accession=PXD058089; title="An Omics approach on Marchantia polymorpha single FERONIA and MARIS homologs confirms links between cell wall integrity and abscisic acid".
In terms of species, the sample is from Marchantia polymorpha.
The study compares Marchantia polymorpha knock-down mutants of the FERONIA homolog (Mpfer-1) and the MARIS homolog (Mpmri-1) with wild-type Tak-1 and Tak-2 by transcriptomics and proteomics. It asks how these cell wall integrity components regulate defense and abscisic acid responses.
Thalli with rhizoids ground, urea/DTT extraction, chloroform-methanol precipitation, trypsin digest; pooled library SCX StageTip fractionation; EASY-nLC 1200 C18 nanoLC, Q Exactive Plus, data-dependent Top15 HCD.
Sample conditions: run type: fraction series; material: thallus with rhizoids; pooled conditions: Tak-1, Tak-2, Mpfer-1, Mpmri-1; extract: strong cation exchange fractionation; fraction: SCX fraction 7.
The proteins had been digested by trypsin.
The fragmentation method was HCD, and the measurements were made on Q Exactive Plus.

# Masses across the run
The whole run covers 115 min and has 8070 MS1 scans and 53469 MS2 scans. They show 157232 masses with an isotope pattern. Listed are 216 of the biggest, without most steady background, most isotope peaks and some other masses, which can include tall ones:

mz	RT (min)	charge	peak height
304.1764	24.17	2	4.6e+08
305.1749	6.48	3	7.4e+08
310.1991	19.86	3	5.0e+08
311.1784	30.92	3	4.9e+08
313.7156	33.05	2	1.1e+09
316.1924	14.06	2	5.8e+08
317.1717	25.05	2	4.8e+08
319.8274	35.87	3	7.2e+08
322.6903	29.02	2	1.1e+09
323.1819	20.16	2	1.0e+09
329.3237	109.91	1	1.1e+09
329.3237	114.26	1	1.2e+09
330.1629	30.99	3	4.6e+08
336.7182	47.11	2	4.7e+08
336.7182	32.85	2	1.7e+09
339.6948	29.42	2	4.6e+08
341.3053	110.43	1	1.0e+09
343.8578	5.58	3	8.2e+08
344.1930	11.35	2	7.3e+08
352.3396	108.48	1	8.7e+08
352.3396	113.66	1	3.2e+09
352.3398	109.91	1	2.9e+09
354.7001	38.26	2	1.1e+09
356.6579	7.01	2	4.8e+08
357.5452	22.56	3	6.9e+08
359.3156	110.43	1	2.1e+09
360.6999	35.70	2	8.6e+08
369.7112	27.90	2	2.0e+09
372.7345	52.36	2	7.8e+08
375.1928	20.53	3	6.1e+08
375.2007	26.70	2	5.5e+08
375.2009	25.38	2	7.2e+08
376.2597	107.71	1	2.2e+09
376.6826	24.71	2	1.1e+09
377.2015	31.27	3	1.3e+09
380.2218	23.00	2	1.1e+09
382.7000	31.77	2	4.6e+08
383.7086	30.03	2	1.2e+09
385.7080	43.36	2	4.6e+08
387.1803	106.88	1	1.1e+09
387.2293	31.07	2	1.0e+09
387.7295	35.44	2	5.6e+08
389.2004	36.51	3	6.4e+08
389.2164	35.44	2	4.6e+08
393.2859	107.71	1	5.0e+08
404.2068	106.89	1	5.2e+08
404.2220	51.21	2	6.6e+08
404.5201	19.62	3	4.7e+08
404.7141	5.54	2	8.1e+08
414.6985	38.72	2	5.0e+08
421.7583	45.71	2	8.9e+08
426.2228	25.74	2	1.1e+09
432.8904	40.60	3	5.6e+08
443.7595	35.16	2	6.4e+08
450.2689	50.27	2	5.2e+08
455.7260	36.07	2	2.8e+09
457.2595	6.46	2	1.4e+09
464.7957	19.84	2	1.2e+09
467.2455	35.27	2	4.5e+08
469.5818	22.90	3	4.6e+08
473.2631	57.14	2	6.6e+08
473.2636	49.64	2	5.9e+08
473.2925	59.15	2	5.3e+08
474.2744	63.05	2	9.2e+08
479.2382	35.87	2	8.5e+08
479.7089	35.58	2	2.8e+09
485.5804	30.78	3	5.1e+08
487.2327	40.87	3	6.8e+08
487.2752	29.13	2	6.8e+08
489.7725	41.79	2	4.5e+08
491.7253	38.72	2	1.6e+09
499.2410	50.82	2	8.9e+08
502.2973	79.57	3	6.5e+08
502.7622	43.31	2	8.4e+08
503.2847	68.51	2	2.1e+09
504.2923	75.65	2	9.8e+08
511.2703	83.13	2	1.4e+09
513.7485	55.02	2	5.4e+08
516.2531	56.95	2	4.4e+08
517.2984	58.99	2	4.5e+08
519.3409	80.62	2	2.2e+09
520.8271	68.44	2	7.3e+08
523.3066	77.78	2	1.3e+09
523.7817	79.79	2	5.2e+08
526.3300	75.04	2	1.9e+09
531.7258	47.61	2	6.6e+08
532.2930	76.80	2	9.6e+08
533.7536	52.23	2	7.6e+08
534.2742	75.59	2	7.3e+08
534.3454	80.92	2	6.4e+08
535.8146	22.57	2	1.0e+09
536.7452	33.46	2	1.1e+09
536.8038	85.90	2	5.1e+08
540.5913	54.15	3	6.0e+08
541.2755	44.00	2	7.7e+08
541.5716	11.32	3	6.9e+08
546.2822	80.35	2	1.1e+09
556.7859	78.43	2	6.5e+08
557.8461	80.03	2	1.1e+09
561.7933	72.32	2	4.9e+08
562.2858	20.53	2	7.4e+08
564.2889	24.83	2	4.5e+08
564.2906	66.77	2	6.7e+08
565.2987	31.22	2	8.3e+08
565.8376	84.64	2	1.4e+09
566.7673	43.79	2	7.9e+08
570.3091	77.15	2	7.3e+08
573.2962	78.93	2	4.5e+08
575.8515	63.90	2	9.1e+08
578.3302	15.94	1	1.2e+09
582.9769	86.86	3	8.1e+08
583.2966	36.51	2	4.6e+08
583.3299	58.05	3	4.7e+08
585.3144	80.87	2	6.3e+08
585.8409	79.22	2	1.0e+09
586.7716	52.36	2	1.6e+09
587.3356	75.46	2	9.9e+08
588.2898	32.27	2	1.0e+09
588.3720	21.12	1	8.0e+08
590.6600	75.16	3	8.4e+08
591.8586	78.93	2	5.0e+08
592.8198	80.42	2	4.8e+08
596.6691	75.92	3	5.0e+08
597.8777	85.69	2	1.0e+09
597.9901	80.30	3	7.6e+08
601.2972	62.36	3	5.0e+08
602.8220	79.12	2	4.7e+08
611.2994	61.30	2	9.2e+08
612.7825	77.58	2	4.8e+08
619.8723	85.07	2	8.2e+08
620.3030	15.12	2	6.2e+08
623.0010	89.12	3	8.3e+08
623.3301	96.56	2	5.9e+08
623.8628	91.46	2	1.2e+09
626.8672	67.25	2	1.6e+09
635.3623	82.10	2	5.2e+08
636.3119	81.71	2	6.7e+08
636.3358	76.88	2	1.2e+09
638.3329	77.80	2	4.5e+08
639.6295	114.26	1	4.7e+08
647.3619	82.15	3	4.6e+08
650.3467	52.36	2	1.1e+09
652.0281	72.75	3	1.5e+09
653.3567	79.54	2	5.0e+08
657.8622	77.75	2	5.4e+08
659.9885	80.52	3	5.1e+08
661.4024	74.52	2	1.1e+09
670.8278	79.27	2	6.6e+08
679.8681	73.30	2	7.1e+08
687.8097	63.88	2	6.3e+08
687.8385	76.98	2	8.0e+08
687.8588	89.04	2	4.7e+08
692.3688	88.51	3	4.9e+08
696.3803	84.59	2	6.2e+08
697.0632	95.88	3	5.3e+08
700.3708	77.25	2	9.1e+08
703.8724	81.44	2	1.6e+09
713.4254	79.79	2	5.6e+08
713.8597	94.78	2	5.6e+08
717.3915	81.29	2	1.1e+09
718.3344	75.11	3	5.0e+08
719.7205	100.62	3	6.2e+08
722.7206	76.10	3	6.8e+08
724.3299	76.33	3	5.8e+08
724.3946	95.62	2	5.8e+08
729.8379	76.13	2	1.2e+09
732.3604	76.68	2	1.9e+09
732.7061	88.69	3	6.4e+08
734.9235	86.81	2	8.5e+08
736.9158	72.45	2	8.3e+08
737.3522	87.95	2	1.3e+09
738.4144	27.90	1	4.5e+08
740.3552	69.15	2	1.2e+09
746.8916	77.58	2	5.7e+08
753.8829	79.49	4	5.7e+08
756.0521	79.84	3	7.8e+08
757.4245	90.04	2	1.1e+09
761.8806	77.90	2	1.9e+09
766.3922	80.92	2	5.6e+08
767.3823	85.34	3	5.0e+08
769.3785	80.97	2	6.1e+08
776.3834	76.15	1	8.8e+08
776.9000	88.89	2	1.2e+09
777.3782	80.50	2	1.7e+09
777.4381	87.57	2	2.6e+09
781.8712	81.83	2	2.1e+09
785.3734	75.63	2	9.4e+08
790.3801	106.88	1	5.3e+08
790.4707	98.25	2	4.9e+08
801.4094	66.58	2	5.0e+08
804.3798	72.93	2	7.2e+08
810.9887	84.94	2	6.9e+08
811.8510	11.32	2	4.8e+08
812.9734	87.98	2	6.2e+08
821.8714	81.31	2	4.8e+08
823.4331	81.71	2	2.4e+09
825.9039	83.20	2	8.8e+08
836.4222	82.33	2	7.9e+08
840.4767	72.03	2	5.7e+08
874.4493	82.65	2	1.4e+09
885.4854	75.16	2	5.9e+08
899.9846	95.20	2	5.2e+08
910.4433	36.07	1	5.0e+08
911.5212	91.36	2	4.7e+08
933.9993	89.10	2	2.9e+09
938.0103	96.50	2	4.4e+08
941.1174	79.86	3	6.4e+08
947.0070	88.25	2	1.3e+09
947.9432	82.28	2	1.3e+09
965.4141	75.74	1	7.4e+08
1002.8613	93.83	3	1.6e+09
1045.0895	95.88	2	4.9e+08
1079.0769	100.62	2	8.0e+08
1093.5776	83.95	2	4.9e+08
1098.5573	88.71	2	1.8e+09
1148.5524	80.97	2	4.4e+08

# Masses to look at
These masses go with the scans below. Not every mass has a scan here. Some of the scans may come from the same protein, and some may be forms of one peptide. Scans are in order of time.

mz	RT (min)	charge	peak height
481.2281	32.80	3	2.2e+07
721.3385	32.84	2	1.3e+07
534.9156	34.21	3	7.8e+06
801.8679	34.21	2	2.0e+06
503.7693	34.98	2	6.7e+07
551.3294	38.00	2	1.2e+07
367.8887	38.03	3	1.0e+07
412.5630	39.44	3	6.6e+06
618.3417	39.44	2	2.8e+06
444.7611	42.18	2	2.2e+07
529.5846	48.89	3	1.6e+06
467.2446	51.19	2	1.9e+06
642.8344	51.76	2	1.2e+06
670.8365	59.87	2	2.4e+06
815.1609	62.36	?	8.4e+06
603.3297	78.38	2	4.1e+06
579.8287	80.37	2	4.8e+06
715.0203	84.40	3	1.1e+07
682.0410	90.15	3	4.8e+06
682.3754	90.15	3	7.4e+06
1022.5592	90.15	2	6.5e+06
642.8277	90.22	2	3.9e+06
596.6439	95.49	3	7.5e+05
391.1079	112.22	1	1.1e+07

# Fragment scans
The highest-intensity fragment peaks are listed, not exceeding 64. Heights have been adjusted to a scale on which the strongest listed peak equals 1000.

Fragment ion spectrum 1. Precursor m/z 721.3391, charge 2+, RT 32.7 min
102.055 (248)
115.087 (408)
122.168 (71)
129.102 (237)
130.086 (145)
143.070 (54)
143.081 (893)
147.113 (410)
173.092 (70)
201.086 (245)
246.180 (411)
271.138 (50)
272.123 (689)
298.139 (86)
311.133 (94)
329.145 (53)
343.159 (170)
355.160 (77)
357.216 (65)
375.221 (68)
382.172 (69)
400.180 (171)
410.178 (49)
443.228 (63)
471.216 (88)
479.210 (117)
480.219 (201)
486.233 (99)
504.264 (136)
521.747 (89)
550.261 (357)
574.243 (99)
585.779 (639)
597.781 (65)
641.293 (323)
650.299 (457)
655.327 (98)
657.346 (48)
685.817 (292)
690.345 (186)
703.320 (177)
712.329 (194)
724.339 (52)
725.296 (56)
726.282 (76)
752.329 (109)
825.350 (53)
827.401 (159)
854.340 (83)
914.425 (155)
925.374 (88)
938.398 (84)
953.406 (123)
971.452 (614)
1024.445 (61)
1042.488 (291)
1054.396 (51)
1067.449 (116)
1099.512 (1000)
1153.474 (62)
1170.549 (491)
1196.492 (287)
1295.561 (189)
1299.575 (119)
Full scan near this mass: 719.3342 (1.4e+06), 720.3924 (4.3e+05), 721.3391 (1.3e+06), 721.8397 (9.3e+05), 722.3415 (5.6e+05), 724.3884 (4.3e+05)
What it could be: {"AAEAGAGSHWEEVK": "secure"}
Source protein: Phenylalanine ammonia-lyase (Mp_4g10060, A0AAF6B8B3)
Marked peaks: 102.055: E immonium, 115.087: a2, 129.102: y1-H2O, 130.086: y1-NH3, 143.081: b2, 147.113: y1, 173.092: internal-AE-CO, 201.086: internal-AE, 246.180: y2, 272.123: b3, 329.145: internal-AEAG, 343.159: b4, 357.216: y3-H2O, 375.221: y3, 382.172: b5-H2O, 400.180: b5, 471.216: b6, 486.233: y8 2+, 504.264: y4, 521.747: y9 2+, 550.261: y10 2+, 585.779: y11 2+, 641.293: y12-H2O 2+, 650.299: y12 2+, 685.817: y13 2+, 690.345: y5, 712.329: p-H2O 2+, 724.339: a9, 752.329: b9, 827.401: y6, 914.425: y7, 938.398: b10, 971.452: y8, 1042.488: y9, 1067.449: b11, 1099.512: y10, 1170.549: y11, 1196.492: b12, 1295.561: b13

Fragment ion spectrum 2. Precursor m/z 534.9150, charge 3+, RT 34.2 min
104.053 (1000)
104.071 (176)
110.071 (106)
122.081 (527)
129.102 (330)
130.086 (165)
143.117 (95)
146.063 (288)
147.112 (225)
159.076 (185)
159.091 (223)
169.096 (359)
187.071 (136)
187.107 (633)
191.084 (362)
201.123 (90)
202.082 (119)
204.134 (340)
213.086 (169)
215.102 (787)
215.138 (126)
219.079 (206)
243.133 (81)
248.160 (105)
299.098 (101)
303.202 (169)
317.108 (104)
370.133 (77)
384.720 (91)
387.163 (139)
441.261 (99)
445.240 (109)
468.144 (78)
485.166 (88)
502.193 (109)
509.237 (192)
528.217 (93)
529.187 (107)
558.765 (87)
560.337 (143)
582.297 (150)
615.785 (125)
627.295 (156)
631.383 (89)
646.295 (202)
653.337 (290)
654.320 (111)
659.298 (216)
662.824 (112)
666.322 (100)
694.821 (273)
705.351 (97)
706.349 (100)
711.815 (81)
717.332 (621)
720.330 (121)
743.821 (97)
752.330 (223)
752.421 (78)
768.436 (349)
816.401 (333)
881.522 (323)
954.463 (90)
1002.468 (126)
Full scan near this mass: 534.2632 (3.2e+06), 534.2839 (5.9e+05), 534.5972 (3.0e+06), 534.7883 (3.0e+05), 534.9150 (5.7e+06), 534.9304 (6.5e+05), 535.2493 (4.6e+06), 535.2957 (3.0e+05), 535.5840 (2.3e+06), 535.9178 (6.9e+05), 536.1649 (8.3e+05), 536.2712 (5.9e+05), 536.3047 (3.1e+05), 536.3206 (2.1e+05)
What it could be: {"VDASNNWVAHNM[+15.9949]TK": "secure"}
Source protein: Phenylalanine ammonia-lyase (Mp_4g10060, A0AAF6B8B3)
Marked peaks: 104.053: M immonium, 110.071: H immonium, 129.102: y1-H2O, 130.086: y1-NH3, 147.112: y1, 159.076: internal-AS, 159.091: W immonium, 187.071: internal-DA, 187.107: a2, 202.082: internal-SN, 215.102: b2, 248.160: y2, 387.163: internal-ASNN, 445.240: y4-CH4SO, 509.237: y4, 558.765: y9 2+, 582.297: y5-CH4SO, 615.785: y10 2+, 646.295: y5, 653.337: y6-CH4SO, 659.298: y11 2+, 662.824: y12-CH4SO 2+, 694.821: y12 2+, 717.332: y6, 720.330: y13-CH4SO 2+, 743.821: y13-NH3 2+, 752.330: y13 2+, 816.401: y7

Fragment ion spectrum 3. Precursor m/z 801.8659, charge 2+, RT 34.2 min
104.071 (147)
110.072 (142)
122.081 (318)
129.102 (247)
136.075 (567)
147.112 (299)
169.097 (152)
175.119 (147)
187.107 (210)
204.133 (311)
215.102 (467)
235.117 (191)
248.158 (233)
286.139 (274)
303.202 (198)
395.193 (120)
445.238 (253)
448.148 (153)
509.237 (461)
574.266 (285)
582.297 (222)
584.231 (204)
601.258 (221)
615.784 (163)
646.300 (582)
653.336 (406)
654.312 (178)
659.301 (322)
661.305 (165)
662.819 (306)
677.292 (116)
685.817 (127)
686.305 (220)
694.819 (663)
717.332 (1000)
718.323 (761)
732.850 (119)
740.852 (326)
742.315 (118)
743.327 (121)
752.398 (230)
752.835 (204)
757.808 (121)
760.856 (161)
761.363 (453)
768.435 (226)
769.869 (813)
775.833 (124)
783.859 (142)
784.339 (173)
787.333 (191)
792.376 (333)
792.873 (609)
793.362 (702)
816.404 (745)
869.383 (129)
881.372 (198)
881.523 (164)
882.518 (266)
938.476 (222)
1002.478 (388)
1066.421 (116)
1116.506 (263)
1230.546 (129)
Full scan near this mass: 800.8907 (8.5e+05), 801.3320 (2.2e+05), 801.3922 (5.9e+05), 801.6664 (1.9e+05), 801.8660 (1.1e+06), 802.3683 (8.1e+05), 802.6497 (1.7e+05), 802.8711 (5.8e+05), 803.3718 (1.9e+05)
The same neutral mass as scan 2, at another charge and at about the same time. Shared peaks include that scan's y2, y4, y5, y6, y7, y10 2+, y11 2+ and y12 2+.
What it could be: {"VDASNNWVAHNM[+15.9949]TK": "probable"}
Source protein: Phenylalanine ammonia-lyase (Mp_4g10060, A0AAF6B8B3)
Marked peaks: 110.072: H immonium, 129.102: y1-H2O, 147.112: y1, 187.107: a2, 215.102: b2, 248.158: y2, 286.139: b3, 395.193: y3, 445.238: y4-CH4SO, 509.237: y4, 582.297: y5-CH4SO, 584.231: b6-NH3, 601.258: b6, 615.784: y10 2+, 646.300: y5, 653.336: y6-CH4SO, 659.301: y11 2+, 662.819: y12-CH4SO 2+, 685.817: y12-H2O 2+, 686.305: y12-NH3 2+, 694.819: y12 2+, 717.332: y6, 743.327: y13-H2O 2+, 752.398: y7-CH4SO, 769.869: p-CH4SO 2+, 787.333: b7, 816.404: y7, 869.383: b8-NH3, 938.476: y8-CH4SO, 1002.478: y8

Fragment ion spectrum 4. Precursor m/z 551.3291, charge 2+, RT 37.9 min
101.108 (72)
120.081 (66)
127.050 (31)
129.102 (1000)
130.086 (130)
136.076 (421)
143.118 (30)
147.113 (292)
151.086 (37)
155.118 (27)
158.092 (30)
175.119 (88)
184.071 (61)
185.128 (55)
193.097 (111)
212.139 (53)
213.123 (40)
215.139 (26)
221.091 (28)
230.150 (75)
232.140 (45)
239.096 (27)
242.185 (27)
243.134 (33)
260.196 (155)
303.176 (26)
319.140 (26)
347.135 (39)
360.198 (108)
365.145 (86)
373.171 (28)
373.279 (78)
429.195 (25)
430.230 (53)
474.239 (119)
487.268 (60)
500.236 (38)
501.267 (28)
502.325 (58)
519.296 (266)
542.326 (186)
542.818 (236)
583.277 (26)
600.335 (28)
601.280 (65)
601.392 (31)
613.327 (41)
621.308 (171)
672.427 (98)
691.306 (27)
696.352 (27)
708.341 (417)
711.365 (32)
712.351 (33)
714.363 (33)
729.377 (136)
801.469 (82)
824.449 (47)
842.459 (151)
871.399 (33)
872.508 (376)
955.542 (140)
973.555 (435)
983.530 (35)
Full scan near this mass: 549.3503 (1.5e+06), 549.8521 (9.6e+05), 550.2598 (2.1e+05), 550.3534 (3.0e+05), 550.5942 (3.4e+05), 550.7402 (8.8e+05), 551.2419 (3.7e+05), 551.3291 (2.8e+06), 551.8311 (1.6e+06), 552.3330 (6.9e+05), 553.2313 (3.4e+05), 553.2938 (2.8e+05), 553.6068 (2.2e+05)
What it could be: {"KTAEAVEILK": "secure"}
Source protein: Phenylalanine ammonia-lyase (Mp_4g10060, A0AAF6B8B3)
Marked peaks: 101.108: a1, 129.102: y1-H2O, 130.086: y1-NH3, 147.113: y1, 212.139: b2-H2O, 213.123: b2-NH3, 215.139: internal-EI-CO, 230.150: b2, 242.185: y2-H2O, 243.134: internal-EI, 260.196: y2, 373.171: internal-TAEA, 373.279: y3, 429.195: internal-EAVE, 430.230: b4, 501.267: b5, 502.325: y4, 542.326: p-H2O 2+, 542.818: p-NH3 2+, 600.335: b6, 601.392: y5, 672.427: y6, 711.365: b7-H2O, 712.351: b7-NH3, 729.377: b7, 801.469: y7, 824.449: b8-H2O, 842.459: b8, 872.508: y8, 955.542: b9, 973.555: y9

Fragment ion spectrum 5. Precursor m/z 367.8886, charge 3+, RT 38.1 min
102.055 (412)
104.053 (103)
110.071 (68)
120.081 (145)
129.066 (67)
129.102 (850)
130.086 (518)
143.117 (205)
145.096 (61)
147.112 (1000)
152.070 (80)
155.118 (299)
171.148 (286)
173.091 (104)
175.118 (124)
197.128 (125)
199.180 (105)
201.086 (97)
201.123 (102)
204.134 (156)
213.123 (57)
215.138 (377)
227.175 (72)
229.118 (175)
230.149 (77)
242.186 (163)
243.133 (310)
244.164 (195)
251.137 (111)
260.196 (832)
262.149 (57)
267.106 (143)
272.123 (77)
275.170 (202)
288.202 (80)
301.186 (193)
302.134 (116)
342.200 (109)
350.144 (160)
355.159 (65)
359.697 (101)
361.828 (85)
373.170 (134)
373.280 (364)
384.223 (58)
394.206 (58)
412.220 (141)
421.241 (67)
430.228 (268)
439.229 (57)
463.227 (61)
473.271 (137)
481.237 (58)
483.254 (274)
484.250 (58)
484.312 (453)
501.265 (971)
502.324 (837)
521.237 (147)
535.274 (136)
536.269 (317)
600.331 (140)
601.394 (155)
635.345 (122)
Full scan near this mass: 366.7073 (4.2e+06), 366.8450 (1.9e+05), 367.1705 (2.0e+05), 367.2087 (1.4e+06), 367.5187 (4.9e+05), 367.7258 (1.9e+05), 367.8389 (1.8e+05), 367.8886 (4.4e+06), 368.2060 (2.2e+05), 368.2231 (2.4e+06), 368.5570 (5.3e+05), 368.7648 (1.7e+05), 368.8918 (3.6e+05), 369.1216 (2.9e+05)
Same neutral mass as scan 4, at another charge and at about the same time. Shared peaks include scan 4's b4, b5, b6, y1, y2, y3, y4 and y5.
What it could be: {"KTAEAVEILK": "secure"}
Source protein: Phenylalanine ammonia-lyase (Mp_4g10060, A0AAF6B8B3)
Marked peaks: 102.055: E immonium, 129.102: y1-H2O, 130.086: y1-NH3, 145.096: internal-TA-CO, 147.112: y1, 173.091: internal-TA, 199.180: internal-IL-CO, 201.086: internal-AE, 201.123: internal-VE-CO, 213.123: b2-NH3, 215.138: internal-EI-CO, 227.175: internal-IL, 229.118: internal-VE, 230.149: b2, 242.186: y2-H2O, 243.133: internal-EI, 251.137: b5 2+, 260.196: y2, 272.123: internal-AEA, 301.186: b3, 302.134: internal-TAE, 342.200: internal-VEI, 373.170: internal-TAEA, 373.280: y3, 412.220: b4-H2O, 430.228: b4, 473.271: a5, 483.254: b5-H2O, 484.312: y4-H2O, 501.265: b5, 502.324: y4, 600.331: b6, 601.394: y5

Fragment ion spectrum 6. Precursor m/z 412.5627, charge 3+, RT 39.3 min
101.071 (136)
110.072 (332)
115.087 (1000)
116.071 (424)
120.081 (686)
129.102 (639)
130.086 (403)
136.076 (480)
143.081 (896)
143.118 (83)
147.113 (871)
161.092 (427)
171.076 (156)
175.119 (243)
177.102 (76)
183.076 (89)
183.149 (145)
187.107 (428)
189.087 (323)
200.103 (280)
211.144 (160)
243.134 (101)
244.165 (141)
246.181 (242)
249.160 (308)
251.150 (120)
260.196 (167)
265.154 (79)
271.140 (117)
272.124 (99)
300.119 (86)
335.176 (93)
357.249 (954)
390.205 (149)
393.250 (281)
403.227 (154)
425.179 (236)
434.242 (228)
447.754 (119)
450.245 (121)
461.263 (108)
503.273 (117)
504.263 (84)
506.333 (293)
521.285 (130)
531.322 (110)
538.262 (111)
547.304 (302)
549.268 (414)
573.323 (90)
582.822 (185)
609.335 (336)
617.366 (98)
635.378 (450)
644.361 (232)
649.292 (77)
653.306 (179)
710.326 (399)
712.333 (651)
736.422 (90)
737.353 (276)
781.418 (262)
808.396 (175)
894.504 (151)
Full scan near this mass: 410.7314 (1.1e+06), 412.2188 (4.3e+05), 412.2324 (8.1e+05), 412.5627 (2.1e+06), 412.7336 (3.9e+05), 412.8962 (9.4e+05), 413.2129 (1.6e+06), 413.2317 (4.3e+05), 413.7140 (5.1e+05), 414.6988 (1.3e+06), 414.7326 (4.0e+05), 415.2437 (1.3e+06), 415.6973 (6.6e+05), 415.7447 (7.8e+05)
What it could be: {"AAAQLHATDPLK": "secure"}
Source protein: Phenylalanine ammonia-lyase (Mp_4g10060, A0AAF6B8B3)
Marked peaks: 101.071: Q immonium, 110.072: H immonium, 115.087: a2, 129.102: y1-H2O, 130.086: y1-NH3, 143.081: b2, 147.113: y1, 260.196: y2, 271.140: internal-AAQ, 357.249: y3, 425.179: internal-HATD, 447.754: y8 2+, 450.245: internal-AQLH, 503.273: y9-NH3 2+, 547.304: y10 2+, 573.323: y5, 582.822: y11 2+, 644.361: y6, 781.418: y7, 894.504: y8
Looks chimeric with: STEIFVK [z=2] - 189.087: b2, 246.181: y2, 393.250: y3, 506.333: y4, 635.378: y5, 736.422: y6

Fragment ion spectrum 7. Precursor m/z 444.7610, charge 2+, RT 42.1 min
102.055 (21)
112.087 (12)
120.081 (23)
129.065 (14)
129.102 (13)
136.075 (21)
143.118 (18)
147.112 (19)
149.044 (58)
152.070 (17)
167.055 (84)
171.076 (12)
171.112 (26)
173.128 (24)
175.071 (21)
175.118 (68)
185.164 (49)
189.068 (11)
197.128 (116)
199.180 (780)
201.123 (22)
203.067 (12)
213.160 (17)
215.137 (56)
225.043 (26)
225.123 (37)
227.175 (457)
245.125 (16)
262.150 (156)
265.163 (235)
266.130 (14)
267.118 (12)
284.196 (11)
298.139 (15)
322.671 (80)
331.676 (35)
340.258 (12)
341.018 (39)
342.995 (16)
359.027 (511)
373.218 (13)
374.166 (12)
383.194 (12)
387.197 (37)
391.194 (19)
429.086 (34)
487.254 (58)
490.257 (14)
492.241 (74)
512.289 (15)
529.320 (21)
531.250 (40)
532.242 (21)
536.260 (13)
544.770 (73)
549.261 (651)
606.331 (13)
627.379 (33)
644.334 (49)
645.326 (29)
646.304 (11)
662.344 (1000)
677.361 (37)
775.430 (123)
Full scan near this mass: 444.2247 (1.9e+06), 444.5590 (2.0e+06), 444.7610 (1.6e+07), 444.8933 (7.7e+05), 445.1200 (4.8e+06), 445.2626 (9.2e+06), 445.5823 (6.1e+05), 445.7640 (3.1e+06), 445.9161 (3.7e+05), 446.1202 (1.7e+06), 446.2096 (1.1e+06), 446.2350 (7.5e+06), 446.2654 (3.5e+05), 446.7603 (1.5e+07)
What it could be: {"LLIGTESR": "secure"}
Source protein: Phenylalanine ammonia-lyase (Mp_4g10060, A0AAF6B8B3)
Marked peaks: 102.055: E immonium, 112.087: R-NH3 immonium, 143.118: internal-IG-CO, 171.112: internal-IG, 175.118: y1, 199.180: a2, 227.175: b2, 245.125: y2-NH3, 262.150: y2, 266.130: y5-H2O 2+, 284.196: internal-LIG, 322.671: y6-H2O 2+, 331.676: y6 2+, 340.258: b3, 374.166: y3-NH3, 391.194: y3, 492.241: y4, 531.250: y5-H2O, 549.261: y5, 644.334: y6-H2O, 662.344: y6, 775.430: y7

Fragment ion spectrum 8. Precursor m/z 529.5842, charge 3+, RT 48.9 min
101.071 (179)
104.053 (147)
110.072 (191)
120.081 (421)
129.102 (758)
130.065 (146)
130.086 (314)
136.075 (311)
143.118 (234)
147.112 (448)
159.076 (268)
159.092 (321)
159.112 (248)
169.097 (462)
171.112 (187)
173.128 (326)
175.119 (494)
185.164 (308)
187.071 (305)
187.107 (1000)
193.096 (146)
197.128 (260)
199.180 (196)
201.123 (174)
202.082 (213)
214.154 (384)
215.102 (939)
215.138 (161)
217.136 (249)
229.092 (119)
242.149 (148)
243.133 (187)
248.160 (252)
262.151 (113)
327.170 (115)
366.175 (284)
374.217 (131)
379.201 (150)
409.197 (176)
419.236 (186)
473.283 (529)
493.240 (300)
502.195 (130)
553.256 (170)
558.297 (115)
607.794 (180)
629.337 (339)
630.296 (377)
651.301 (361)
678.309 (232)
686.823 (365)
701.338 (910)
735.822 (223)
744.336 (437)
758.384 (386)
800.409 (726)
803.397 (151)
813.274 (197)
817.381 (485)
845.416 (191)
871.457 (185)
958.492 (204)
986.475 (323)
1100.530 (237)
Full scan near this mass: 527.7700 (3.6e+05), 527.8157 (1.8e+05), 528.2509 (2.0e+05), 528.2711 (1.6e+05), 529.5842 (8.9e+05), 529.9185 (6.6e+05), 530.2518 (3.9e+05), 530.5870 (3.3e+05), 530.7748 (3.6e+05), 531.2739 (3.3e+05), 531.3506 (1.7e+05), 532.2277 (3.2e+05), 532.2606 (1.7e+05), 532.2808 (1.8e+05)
Compared with scan 3, this peptide measures about 15.99 Da lighter. Shared peaks include that scan's b2, y1 and y2. Shifted by that mass: that scan's y3 to 379.201, y4 to 493.240, y6 to 701.338, y7 to 800.409, y8 to 986.475.
What it could be: {"VDASNNWVAHNMTK": "secure"}
Source protein: Phenylalanine ammonia-lyase (Mp_4g10060, A0AAF6B8B3)
Marked peaks: 104.053: M immonium, 110.072: H immonium, 129.102: y1-H2O, 130.086: y1-NH3, 143.118: internal-VA-CO, 147.112: y1, 159.076: internal-AS, 159.092: W immonium, 171.112: internal-VA, 187.071: internal-DA, 187.107: a2, 202.082: internal-SN, 215.102: b2, 229.092: internal-NN, 248.160: y2, 379.201: y3, 493.240: y4, 607.794: y10 2+, 630.296: y5, 651.301: y11 2+, 678.309: y12-NH3 2+, 686.823: y12 2+, 701.338: y6, 735.822: y13-NH3 2+, 744.336: y13 2+, 800.409: y7, 986.475: y8, 1100.530: y9

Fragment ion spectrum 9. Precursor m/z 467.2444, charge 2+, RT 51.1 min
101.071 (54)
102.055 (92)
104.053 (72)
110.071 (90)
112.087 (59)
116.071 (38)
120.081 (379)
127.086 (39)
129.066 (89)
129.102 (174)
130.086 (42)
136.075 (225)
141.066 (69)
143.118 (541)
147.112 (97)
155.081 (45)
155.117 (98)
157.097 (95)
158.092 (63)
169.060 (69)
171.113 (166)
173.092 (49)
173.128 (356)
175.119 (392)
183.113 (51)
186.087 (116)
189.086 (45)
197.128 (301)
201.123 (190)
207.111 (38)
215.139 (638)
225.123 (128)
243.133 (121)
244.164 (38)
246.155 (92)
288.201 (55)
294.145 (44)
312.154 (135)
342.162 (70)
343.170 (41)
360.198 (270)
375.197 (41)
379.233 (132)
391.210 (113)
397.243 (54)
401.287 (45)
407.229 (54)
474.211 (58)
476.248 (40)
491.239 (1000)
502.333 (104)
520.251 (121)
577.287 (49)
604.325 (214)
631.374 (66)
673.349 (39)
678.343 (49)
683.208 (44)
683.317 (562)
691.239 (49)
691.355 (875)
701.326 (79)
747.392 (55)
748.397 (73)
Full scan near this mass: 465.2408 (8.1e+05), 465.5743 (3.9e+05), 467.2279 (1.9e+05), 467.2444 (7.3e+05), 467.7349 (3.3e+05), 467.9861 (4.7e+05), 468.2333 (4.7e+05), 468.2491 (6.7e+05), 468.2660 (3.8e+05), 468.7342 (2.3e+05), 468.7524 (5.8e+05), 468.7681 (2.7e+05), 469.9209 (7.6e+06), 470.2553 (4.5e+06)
What it could be: {"ELSIMNAR": "secure"}
Source protein: RIC1 C-terminal alpha solenoid region domain-containing protein (Mp_5g05920, A0AAF6BFE6)
Marked peaks: 102.055: a1, 104.053: M immonium, 112.087: R-NH3 immonium, 158.092: y1-NH3, 173.128: internal-LS-CO, 175.119: y1, 183.113: internal-LS-H2O, 186.087: internal-NA, 201.123: internal-LS, 215.139: a2, 225.123: b2-H2O, 243.133: b2, 246.155: y2, 312.154: b3-H2O, 343.170: y3-NH3, 360.198: y3, 474.211: y4-NH3, 491.239: y4, 604.325: y5, 673.349: y6-H2O, 691.355: y6

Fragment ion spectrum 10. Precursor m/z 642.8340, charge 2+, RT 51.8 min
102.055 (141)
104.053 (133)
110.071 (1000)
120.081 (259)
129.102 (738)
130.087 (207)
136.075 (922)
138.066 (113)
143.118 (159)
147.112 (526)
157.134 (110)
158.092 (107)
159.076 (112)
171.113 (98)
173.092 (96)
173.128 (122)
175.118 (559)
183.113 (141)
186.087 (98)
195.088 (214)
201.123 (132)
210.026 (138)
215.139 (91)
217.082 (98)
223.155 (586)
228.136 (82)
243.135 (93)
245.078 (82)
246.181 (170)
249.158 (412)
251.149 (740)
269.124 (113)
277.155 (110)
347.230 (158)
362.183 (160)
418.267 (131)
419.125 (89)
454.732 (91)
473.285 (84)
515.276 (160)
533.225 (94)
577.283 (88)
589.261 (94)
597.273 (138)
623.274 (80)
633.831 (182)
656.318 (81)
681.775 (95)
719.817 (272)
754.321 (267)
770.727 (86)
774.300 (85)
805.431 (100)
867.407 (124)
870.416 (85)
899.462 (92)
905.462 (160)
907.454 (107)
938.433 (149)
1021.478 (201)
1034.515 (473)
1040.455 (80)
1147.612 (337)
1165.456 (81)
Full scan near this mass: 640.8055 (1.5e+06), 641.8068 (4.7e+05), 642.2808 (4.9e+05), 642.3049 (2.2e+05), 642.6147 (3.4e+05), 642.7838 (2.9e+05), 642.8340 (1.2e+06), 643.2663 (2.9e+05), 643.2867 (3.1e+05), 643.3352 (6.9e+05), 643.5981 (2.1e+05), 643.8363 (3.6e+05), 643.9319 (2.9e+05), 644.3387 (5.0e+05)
What it could be: {"HLEENMLATVK": "secure"}
Source protein: Phenylalanine ammonia-lyase (Mp_4g10060, A0AAF6B8B3)
Marked peaks: 102.055: E immonium, 104.053: M immonium, 110.071: H immonium, 129.102: y1-H2O, 130.087: y1-NH3, 147.112: y1, 173.092: internal-AT, 173.128: internal-TV-CO, 183.113: internal-TV-H2O, 201.123: internal-TV, 215.139: internal-LE-CO, 223.155: a2, 243.135: internal-LE, 246.181: y2, 251.149: b2, 347.230: y3, 362.183: b3-H2O, 418.267: y4, 623.274: b5, 633.831: p-H2O 2+, 754.321: b6, 867.407: b7, 905.462: y8, 938.433: b8, 1021.478: b9-H2O, 1034.515: y9, 1147.612: y10

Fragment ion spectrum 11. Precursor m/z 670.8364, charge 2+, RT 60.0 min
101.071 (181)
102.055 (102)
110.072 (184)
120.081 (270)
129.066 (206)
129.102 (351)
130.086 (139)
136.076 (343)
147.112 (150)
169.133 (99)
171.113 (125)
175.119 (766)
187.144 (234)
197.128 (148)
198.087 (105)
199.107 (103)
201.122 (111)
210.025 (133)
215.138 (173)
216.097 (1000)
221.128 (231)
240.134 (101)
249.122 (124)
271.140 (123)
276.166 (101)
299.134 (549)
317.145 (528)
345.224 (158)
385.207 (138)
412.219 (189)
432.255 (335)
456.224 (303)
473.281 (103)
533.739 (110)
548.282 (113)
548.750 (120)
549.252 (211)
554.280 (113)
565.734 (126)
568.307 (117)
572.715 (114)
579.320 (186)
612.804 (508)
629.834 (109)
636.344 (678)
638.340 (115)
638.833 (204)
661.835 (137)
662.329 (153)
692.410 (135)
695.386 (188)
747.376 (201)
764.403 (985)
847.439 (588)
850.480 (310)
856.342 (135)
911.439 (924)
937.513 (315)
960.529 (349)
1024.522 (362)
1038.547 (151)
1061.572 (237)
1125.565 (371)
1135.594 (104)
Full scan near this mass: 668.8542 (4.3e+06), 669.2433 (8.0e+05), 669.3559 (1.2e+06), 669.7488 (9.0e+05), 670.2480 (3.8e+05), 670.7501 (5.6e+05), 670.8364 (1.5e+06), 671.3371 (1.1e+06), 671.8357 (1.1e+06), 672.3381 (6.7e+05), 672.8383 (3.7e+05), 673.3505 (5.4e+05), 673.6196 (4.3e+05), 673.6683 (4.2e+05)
What it could be: {"TNTLM[+15.9949]QGFSGIR": "secure"}
Source protein: Phenylalanine ammonia-lyase (Mp_4g10060, A0AAF6B8B3)
Marked peaks: 101.071: Q immonium, 120.081: F immonium, 171.113: internal-GI, 175.119: y1, 187.144: internal-TL-CO, 197.128: internal-TL-H2O, 198.087: b2-H2O, 215.138: internal-TL, 216.097: b2, 299.134: b3-H2O, 317.145: b3, 345.224: y3, 412.219: b4-H2O, 432.255: y4, 456.224: y8 2+, 554.280: y10-H2O 2+, 579.320: y5, 636.344: y6, 638.833: p-CH4SO 2+, 747.376: y7-NH3, 764.403: y7, 847.439: y8-CH4SO, 911.439: y8, 960.529: y9-CH4SO, 1024.522: y9, 1061.572: y10-CH4SO, 1125.565: y10

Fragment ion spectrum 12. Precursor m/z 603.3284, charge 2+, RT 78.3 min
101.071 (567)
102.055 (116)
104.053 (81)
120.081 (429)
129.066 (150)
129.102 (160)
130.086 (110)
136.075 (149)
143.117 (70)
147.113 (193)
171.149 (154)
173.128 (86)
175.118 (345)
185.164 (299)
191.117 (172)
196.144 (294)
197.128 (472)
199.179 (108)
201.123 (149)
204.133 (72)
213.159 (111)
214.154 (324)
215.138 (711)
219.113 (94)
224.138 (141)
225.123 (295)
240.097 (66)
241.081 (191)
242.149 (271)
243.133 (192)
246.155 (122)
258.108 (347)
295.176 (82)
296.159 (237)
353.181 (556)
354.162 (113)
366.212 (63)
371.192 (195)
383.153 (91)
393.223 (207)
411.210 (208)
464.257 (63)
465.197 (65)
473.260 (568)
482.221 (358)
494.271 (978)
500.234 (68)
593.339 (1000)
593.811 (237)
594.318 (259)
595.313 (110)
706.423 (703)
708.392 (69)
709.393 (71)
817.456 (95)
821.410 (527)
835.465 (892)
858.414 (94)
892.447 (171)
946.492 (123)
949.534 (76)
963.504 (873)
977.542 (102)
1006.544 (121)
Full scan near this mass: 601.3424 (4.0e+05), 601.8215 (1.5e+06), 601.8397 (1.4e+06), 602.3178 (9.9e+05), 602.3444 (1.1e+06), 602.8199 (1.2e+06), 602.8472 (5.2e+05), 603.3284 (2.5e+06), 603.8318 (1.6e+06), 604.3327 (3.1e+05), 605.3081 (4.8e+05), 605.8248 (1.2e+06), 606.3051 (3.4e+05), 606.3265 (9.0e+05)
What it could be: {"ELQELVTFAR": "secure"}
Source protein: RIC1 C-terminal alpha solenoid region domain-containing protein (Mp_5g05920, A0AAF6BFE6)
Marked peaks: 101.071: Q immonium, 102.055: a1, 120.081: F immonium, 173.128: internal-VT-CO, 175.118: y1, 185.164: internal-LV-CO, 191.117: internal-FA-CO, 201.123: internal-VT, 213.159: internal-LV, 214.154: internal-LQ-CO, 215.138: a2, 219.113: internal-FA, 225.123: b2-H2O, 240.097: internal-QE-H2O, 242.149: internal-LQ, 243.133: b2, 246.155: y2, 258.108: internal-QE, 353.181: b3-H2O, 354.162: b3-NH3, 371.192: b3, 393.223: y3, 473.260: y8-H2O 2+, 482.221: b4-H2O, 494.271: y4, 500.234: b4, 593.339: y5, 594.318: p-H2O 2+, 595.313: b5-H2O, 706.423: y6, 817.456: y7-H2O, 835.465: y7, 946.492: y8-NH3

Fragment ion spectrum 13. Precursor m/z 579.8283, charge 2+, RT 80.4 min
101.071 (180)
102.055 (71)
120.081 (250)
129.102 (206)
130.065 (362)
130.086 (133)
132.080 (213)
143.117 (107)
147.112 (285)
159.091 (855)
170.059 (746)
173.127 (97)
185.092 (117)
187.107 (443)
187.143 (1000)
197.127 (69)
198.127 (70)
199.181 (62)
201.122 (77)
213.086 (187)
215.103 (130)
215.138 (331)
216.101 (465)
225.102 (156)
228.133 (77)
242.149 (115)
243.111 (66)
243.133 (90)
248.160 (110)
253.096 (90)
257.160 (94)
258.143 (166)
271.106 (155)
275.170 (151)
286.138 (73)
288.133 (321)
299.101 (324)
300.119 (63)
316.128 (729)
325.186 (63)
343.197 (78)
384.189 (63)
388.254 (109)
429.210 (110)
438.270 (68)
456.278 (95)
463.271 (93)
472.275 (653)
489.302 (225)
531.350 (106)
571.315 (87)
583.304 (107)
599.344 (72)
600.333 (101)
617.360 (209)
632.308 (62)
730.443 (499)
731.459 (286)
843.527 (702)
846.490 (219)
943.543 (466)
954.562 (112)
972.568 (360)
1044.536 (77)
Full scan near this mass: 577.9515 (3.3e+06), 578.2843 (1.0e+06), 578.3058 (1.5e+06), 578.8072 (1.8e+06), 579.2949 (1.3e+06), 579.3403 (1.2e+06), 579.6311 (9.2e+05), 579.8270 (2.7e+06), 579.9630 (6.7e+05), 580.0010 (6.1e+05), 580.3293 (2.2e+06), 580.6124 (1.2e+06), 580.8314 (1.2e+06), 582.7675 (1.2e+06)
What it could be: {"WEILQTLQK": "secure"}
Source protein: Phenylalanine ammonia-lyase (Mp_4g10060, A0AAF6B8B3)
Marked peaks: 101.071: Q immonium, 102.055: E immonium, 129.102: y1-H2O, 130.086: y1-NH3, 147.112: y1, 159.091: W immonium, 242.149: internal-LQ, 243.133: internal-EI, 257.160: y2-H2O, 258.143: y2-NH3, 275.170: y2, 288.133: a2, 316.128: b2, 325.186: internal-LQT-H2O, 343.197: internal-LQT, 388.254: y3, 429.210: b3, 456.278: internal-ILQT, 472.275: y4-NH3, 489.302: y4, 571.315: p-NH3 2+, 599.344: y5-H2O, 600.333: y5-NH3, 617.360: y5, 730.443: y6, 843.527: y7, 954.562: y8-H2O, 972.568: y8
Looks chimeric with: TLPDSLGLLTK [z=2] - 215.138: b2, 248.160: y2, 531.350: y5, 731.459: y7, 846.490: y8, 943.543: y9

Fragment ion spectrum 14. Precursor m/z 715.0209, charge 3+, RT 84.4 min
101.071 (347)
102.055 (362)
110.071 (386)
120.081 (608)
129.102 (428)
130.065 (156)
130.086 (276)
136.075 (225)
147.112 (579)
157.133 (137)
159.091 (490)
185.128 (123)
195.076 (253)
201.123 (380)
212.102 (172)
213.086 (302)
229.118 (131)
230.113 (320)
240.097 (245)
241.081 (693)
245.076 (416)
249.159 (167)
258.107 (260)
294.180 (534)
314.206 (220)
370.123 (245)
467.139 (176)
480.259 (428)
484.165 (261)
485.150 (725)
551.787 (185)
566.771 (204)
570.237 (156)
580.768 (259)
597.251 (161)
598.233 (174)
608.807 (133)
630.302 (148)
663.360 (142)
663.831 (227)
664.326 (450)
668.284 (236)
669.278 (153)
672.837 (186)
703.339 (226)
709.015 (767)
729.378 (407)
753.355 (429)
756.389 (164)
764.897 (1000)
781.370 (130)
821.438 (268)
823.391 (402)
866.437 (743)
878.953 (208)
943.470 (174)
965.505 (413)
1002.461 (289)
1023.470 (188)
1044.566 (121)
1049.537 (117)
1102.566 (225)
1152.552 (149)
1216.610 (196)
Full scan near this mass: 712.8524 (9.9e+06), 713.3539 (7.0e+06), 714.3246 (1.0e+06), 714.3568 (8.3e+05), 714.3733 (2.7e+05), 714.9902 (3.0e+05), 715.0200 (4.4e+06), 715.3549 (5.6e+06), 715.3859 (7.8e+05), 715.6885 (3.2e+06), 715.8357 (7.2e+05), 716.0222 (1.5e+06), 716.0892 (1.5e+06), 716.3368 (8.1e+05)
What it could be: {"QEEDIAIQNHVLSADWFK": "secure"}
Source protein: 5-formyltetrahydrofolate cyclo-ligase (Mp_1g13800, A0AAF6APV4)
Marked peaks: 101.071: a1, 102.055: E immonium, 110.071: H immonium, 120.081: F immonium, 129.102: y1-H2O, 130.086: y1-NH3, 147.112: y1, 157.133: internal-IA-CO, 159.091: W immonium, 185.128: internal-IA, 201.123: internal-LS, 229.118: internal-DI, 230.113: a2, 240.097: b2-H2O, 241.081: b2-NH3, 245.076: internal-ED, 258.107: b2, 294.180: y2, 370.123: b3-NH3, 480.259: y3, 484.165: b4-H2O, 485.150: b4-NH3, 551.787: y9 2+, 580.768: b10-H2O 2+, 597.251: b5-H2O, 598.233: b5-NH3, 608.807: y10 2+, 630.302: b11-H2O 2+, 663.831: y11-H2O 2+, 664.326: y11-NH3 2+, 668.284: b6-H2O, 672.837: y11 2+, 709.015: p-H2O 3+, 729.378: y12 2+, 753.355: y6, 756.389: y13-NH3 2+, 764.897: y13 2+, 781.370: b7-H2O, 821.438: y14 2+, 823.391: b15-H2O 2+, 866.437: y7, 878.953: y15 2+, 943.470: y16 2+, 965.505: y8, 1023.470: b9-H2O, 1102.566: y9, 1216.610: y10

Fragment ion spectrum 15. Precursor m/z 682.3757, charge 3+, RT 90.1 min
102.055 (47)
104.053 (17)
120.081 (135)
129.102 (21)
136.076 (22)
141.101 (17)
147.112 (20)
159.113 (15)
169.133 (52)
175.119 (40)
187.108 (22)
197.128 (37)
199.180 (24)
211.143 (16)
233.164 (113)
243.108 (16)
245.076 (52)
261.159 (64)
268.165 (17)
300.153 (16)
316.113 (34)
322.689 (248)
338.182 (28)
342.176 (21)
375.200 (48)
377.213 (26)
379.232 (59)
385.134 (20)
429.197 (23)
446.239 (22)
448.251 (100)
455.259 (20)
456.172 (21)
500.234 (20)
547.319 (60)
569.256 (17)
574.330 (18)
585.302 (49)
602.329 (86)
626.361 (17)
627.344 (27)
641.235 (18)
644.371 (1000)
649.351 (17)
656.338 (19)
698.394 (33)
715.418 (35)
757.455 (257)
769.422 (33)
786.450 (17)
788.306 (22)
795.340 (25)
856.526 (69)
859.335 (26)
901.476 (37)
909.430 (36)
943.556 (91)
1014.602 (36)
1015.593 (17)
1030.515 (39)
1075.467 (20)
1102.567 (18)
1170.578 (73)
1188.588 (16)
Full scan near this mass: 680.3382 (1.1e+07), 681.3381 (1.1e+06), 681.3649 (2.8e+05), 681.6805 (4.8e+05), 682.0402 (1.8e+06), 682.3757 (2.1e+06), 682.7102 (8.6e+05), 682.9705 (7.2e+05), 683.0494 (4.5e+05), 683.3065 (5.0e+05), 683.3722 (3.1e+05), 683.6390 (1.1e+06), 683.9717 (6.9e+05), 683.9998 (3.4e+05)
What it could be: {"FLNAGVLADEASVLPVATTR as its M+1 isotope": "secure"}
Source protein: Phenylalanine ammonia-lyase (Mp_4g10060, A0AAF6B8B3)
Marked peaks: 102.055: E immonium, 120.081: F immonium, 159.113: internal-SV-CO, 169.133: internal-PV-CO, 175.119: y1, 187.108: internal-SV, 197.128: internal-PV, 211.143: internal-LP, 233.164: a2, 243.108: internal-NAG, 245.076: internal-DE, 261.159: b2, 268.165: internal-PVA, 300.153: internal-LAD, 316.113: internal-ADE, 322.689: y6 2+, 342.176: internal-NAGV, 375.200: b3, 377.213: y3, 379.232: y7 2+, 429.197: internal-LADE, 446.239: b4, 448.251: y4, 547.319: y5, 574.330: a6, 585.302: b6-NH3, 602.329: b6, 626.361: y6-H2O, 627.344: y6-NH3, 644.371: y6, 715.418: b7, 757.455: y7, 769.422: b8-NH3, 786.450: b8, 856.526: y8, 901.476: b9, 943.556: y9, 1014.602: y10, 1030.515: b10, 1170.578: b12-H2O, 1188.588: b12

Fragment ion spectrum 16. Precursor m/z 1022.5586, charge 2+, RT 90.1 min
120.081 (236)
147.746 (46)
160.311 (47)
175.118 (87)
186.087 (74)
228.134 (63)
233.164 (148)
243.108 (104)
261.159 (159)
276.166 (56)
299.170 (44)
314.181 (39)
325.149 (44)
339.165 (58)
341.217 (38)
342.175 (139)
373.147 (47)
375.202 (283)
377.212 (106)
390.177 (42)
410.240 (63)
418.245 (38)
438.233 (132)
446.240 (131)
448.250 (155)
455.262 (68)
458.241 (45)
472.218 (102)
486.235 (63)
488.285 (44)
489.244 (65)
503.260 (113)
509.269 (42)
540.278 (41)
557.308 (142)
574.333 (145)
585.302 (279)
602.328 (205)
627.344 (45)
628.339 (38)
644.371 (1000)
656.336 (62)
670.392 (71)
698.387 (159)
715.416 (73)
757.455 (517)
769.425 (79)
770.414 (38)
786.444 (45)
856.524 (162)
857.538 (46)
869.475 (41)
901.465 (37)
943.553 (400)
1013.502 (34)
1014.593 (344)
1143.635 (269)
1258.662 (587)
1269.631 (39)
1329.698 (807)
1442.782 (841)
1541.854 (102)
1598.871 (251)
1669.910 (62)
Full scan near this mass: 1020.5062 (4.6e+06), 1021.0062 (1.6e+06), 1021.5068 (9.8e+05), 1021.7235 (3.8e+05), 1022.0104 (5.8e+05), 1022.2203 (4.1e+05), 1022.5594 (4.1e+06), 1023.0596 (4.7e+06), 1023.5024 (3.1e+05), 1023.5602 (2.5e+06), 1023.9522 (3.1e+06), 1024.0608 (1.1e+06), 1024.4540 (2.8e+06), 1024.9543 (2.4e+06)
What it could be: {"FLNAGVLADEASVLPVATTR": "secure"}
Source protein: Phenylalanine ammonia-lyase (Mp_4g10060, A0AAF6B8B3)
Marked peaks: 120.081: F immonium, 175.118: y1, 186.087: internal-NA, 228.134: internal-LN, 233.164: a2, 243.108: internal-NAG, 261.159: b2, 276.166: y2, 299.170: internal-LNA, 341.217: internal-AGVL, 342.175: internal-NAGV, 375.202: b3, 377.212: y3, 418.245: a4, 446.240: b4, 448.250: y4, 486.235: b5-NH3, 503.260: b5, 574.333: a6, 585.302: b6-NH3, 602.328: b6, 627.344: y6-NH3, 644.371: y6, 698.387: b7-NH3, 715.416: b7, 757.455: y7, 769.425: b8-NH3, 786.444: b8, 856.524: y8, 943.553: y9, 1014.593: y10, 1143.635: y11, 1258.662: y12, 1329.698: y13, 1442.782: y14, 1541.854: y15, 1598.871: y16, 1669.910: y17

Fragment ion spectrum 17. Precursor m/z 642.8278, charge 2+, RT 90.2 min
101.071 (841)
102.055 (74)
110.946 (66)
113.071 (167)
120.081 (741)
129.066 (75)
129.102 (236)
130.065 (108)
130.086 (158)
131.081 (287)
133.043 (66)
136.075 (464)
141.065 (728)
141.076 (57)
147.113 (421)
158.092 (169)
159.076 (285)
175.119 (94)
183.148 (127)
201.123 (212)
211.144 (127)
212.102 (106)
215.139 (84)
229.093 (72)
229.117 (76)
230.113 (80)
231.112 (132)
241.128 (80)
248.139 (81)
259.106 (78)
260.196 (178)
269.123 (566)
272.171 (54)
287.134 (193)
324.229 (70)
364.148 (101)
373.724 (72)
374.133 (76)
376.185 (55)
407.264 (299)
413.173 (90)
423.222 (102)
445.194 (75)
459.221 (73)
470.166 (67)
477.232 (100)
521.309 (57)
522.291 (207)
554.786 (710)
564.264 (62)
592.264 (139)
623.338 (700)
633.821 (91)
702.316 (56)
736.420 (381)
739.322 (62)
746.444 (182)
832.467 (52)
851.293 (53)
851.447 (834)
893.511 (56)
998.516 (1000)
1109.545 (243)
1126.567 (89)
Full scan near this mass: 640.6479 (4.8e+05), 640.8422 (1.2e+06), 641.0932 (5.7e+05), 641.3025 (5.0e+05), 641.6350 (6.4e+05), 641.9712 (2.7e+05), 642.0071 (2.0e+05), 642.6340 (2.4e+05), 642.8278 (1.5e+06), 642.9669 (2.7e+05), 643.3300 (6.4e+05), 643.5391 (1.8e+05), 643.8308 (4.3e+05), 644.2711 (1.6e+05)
What it could be: {"GTQFDITDFLK": "secure"}
Source protein: RIC1 C-terminal alpha solenoid region domain-containing protein (Mp_5g05920, A0AAF6BFE6)
Marked peaks: 101.071: Q immonium, 120.081: F immonium, 129.102: y1-H2O, 130.086: y1-NH3, 131.081: a2, 141.065: b2-H2O, 147.113: y1, 159.076: b2, 201.123: internal-DI-CO, 212.102: internal-TQ-H2O, 215.139: internal-IT, 229.117: internal-DI, 230.113: internal-TQ, 260.196: y2, 269.123: b3-H2O, 287.134: b3, 364.148: internal-TDF, 376.185: internal-FDI, 407.264: y3, 445.194: internal-DITD, 477.232: internal-FDIT, 522.291: y4, 554.786: y9-H2O 2+, 623.338: y5, 633.821: p-H2O 2+, 736.420: y6, 851.447: y7, 998.516: y8, 1109.545: y9-NH3, 1126.567: y9

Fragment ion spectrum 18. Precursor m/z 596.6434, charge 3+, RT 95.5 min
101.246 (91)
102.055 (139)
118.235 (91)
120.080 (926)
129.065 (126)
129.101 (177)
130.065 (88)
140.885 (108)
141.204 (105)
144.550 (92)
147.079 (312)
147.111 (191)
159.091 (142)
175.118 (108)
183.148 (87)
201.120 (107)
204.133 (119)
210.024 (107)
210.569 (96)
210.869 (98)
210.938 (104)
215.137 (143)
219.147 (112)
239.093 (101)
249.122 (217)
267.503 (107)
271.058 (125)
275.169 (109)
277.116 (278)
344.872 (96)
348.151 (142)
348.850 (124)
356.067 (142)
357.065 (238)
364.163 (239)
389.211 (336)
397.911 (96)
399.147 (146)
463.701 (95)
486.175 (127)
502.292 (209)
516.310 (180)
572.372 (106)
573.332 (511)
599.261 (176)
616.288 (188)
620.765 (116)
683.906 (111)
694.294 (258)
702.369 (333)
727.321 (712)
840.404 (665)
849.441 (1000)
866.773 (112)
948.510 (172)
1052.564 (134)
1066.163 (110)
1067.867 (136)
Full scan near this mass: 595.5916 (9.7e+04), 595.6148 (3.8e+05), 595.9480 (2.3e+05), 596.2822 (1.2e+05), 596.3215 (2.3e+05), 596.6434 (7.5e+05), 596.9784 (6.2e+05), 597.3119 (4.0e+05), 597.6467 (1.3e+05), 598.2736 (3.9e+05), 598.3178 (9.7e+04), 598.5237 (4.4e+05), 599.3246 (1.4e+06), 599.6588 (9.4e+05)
What it could be: {"SPGEDIQLVFEAINAGK": "secure"}
Source protein: Phenylalanine ammonia-lyase (Mp_4g10060, A0AAF6B8B3)
Marked peaks: 102.055: E immonium, 120.080: F immonium, 129.065: internal-AG, 129.101: y1-H2O, 147.111: y1, 204.133: y2, 249.122: internal-FE-CO, 275.169: y3, 277.116: internal-FE, 348.151: internal-FEA, 389.211: y4, 399.147: internal-PGED, 486.175: b5, 502.292: y5, 573.332: y6, 599.261: b6, 702.369: y7, 727.321: b7, 840.404: b8, 849.441: y8, 948.510: y9

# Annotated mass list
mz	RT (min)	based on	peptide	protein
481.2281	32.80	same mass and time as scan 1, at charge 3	AAEAGAGSHWEEVK	Phenylalanine ammonia-lyase (A0AAF6B8B3)
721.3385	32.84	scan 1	AAEAGAGSHWEEVK	Phenylalanine ammonia-lyase (A0AAF6B8B3)
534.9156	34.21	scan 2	VDASNNWVAHNM[+15.9949]TK	Phenylalanine ammonia-lyase (A0AAF6B8B3)
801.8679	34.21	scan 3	VDASNNWVAHNM[+15.9949]TK	Phenylalanine ammonia-lyase (A0AAF6B8B3)
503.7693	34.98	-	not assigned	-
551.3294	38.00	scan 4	KTAEAVEILK	Phenylalanine ammonia-lyase (A0AAF6B8B3)
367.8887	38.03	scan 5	KTAEAVEILK	Phenylalanine ammonia-lyase (A0AAF6B8B3)
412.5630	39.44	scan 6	AAAQLHATDPLK	Phenylalanine ammonia-lyase (A0AAF6B8B3)
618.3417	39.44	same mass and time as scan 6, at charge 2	AAAQLHATDPLK	Phenylalanine ammonia-lyase (A0AAF6B8B3)
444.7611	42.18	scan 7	LLIGTESR	Phenylalanine ammonia-lyase (A0AAF6B8B3)
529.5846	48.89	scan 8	VDASNNWVAHNMTK	Phenylalanine ammonia-lyase (A0AAF6B8B3)
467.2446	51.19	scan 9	ELSIMNAR	RIC1 C-terminal alpha solenoid region domain-containing protein (A0AAF6BFE6)
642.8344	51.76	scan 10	HLEENMLATVK	Phenylalanine ammonia-lyase (A0AAF6B8B3)
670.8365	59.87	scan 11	TNTLM[+15.9949]QGFSGIR	Phenylalanine ammonia-lyase (A0AAF6B8B3)
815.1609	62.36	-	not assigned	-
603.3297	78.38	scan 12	ELQELVTFAR	RIC1 C-terminal alpha solenoid region domain-containing protein (A0AAF6BFE6)
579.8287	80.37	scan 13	WEILQTLQK	Phenylalanine ammonia-lyase (A0AAF6B8B3)
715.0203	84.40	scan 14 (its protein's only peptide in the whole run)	QEEDIAIQNHVLSADWFK	5-formyltetrahydrofolate cyclo-ligase (A0AAF6APV4) (rests on one peptide)
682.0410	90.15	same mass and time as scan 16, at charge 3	FLNAGVLADEASVLPVATTR	Phenylalanine ammonia-lyase (A0AAF6B8B3)
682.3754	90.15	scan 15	FLNAGVLADEASVLPVATTR as its M+1 isotope	Phenylalanine ammonia-lyase (A0AAF6B8B3)
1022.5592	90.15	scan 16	FLNAGVLADEASVLPVATTR	Phenylalanine ammonia-lyase (A0AAF6B8B3)
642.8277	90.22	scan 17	GTQFDITDFLK	RIC1 C-terminal alpha solenoid region domain-containing protein (A0AAF6BFE6)
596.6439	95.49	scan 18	SPGEDIQLVFEAINAGK	Phenylalanine ammonia-lyase (A0AAF6B8B3)
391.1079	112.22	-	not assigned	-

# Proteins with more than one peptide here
- Scans 1, 2, 3, 4, 5, 6, 7, 8, 10, 11, 13, 15, 16 and 18: 10 peptides of Phenylalanine ammonia-lyase (Mp_4g10060, A0AAF6B8B3). These scans cover residues 49-62, 108-121, 153-172, 179-199, 347-358, 514-523, 541-551 and 683-707 of its 731 residues.
- Scans 9, 12 and 17: 3 peptides of RIC1 C-terminal alpha solenoid region domain-containing protein (Mp_5g05920, A0AAF6BFE6). These scans cover residues 596-603 and 996-1016 of its 1127 residues.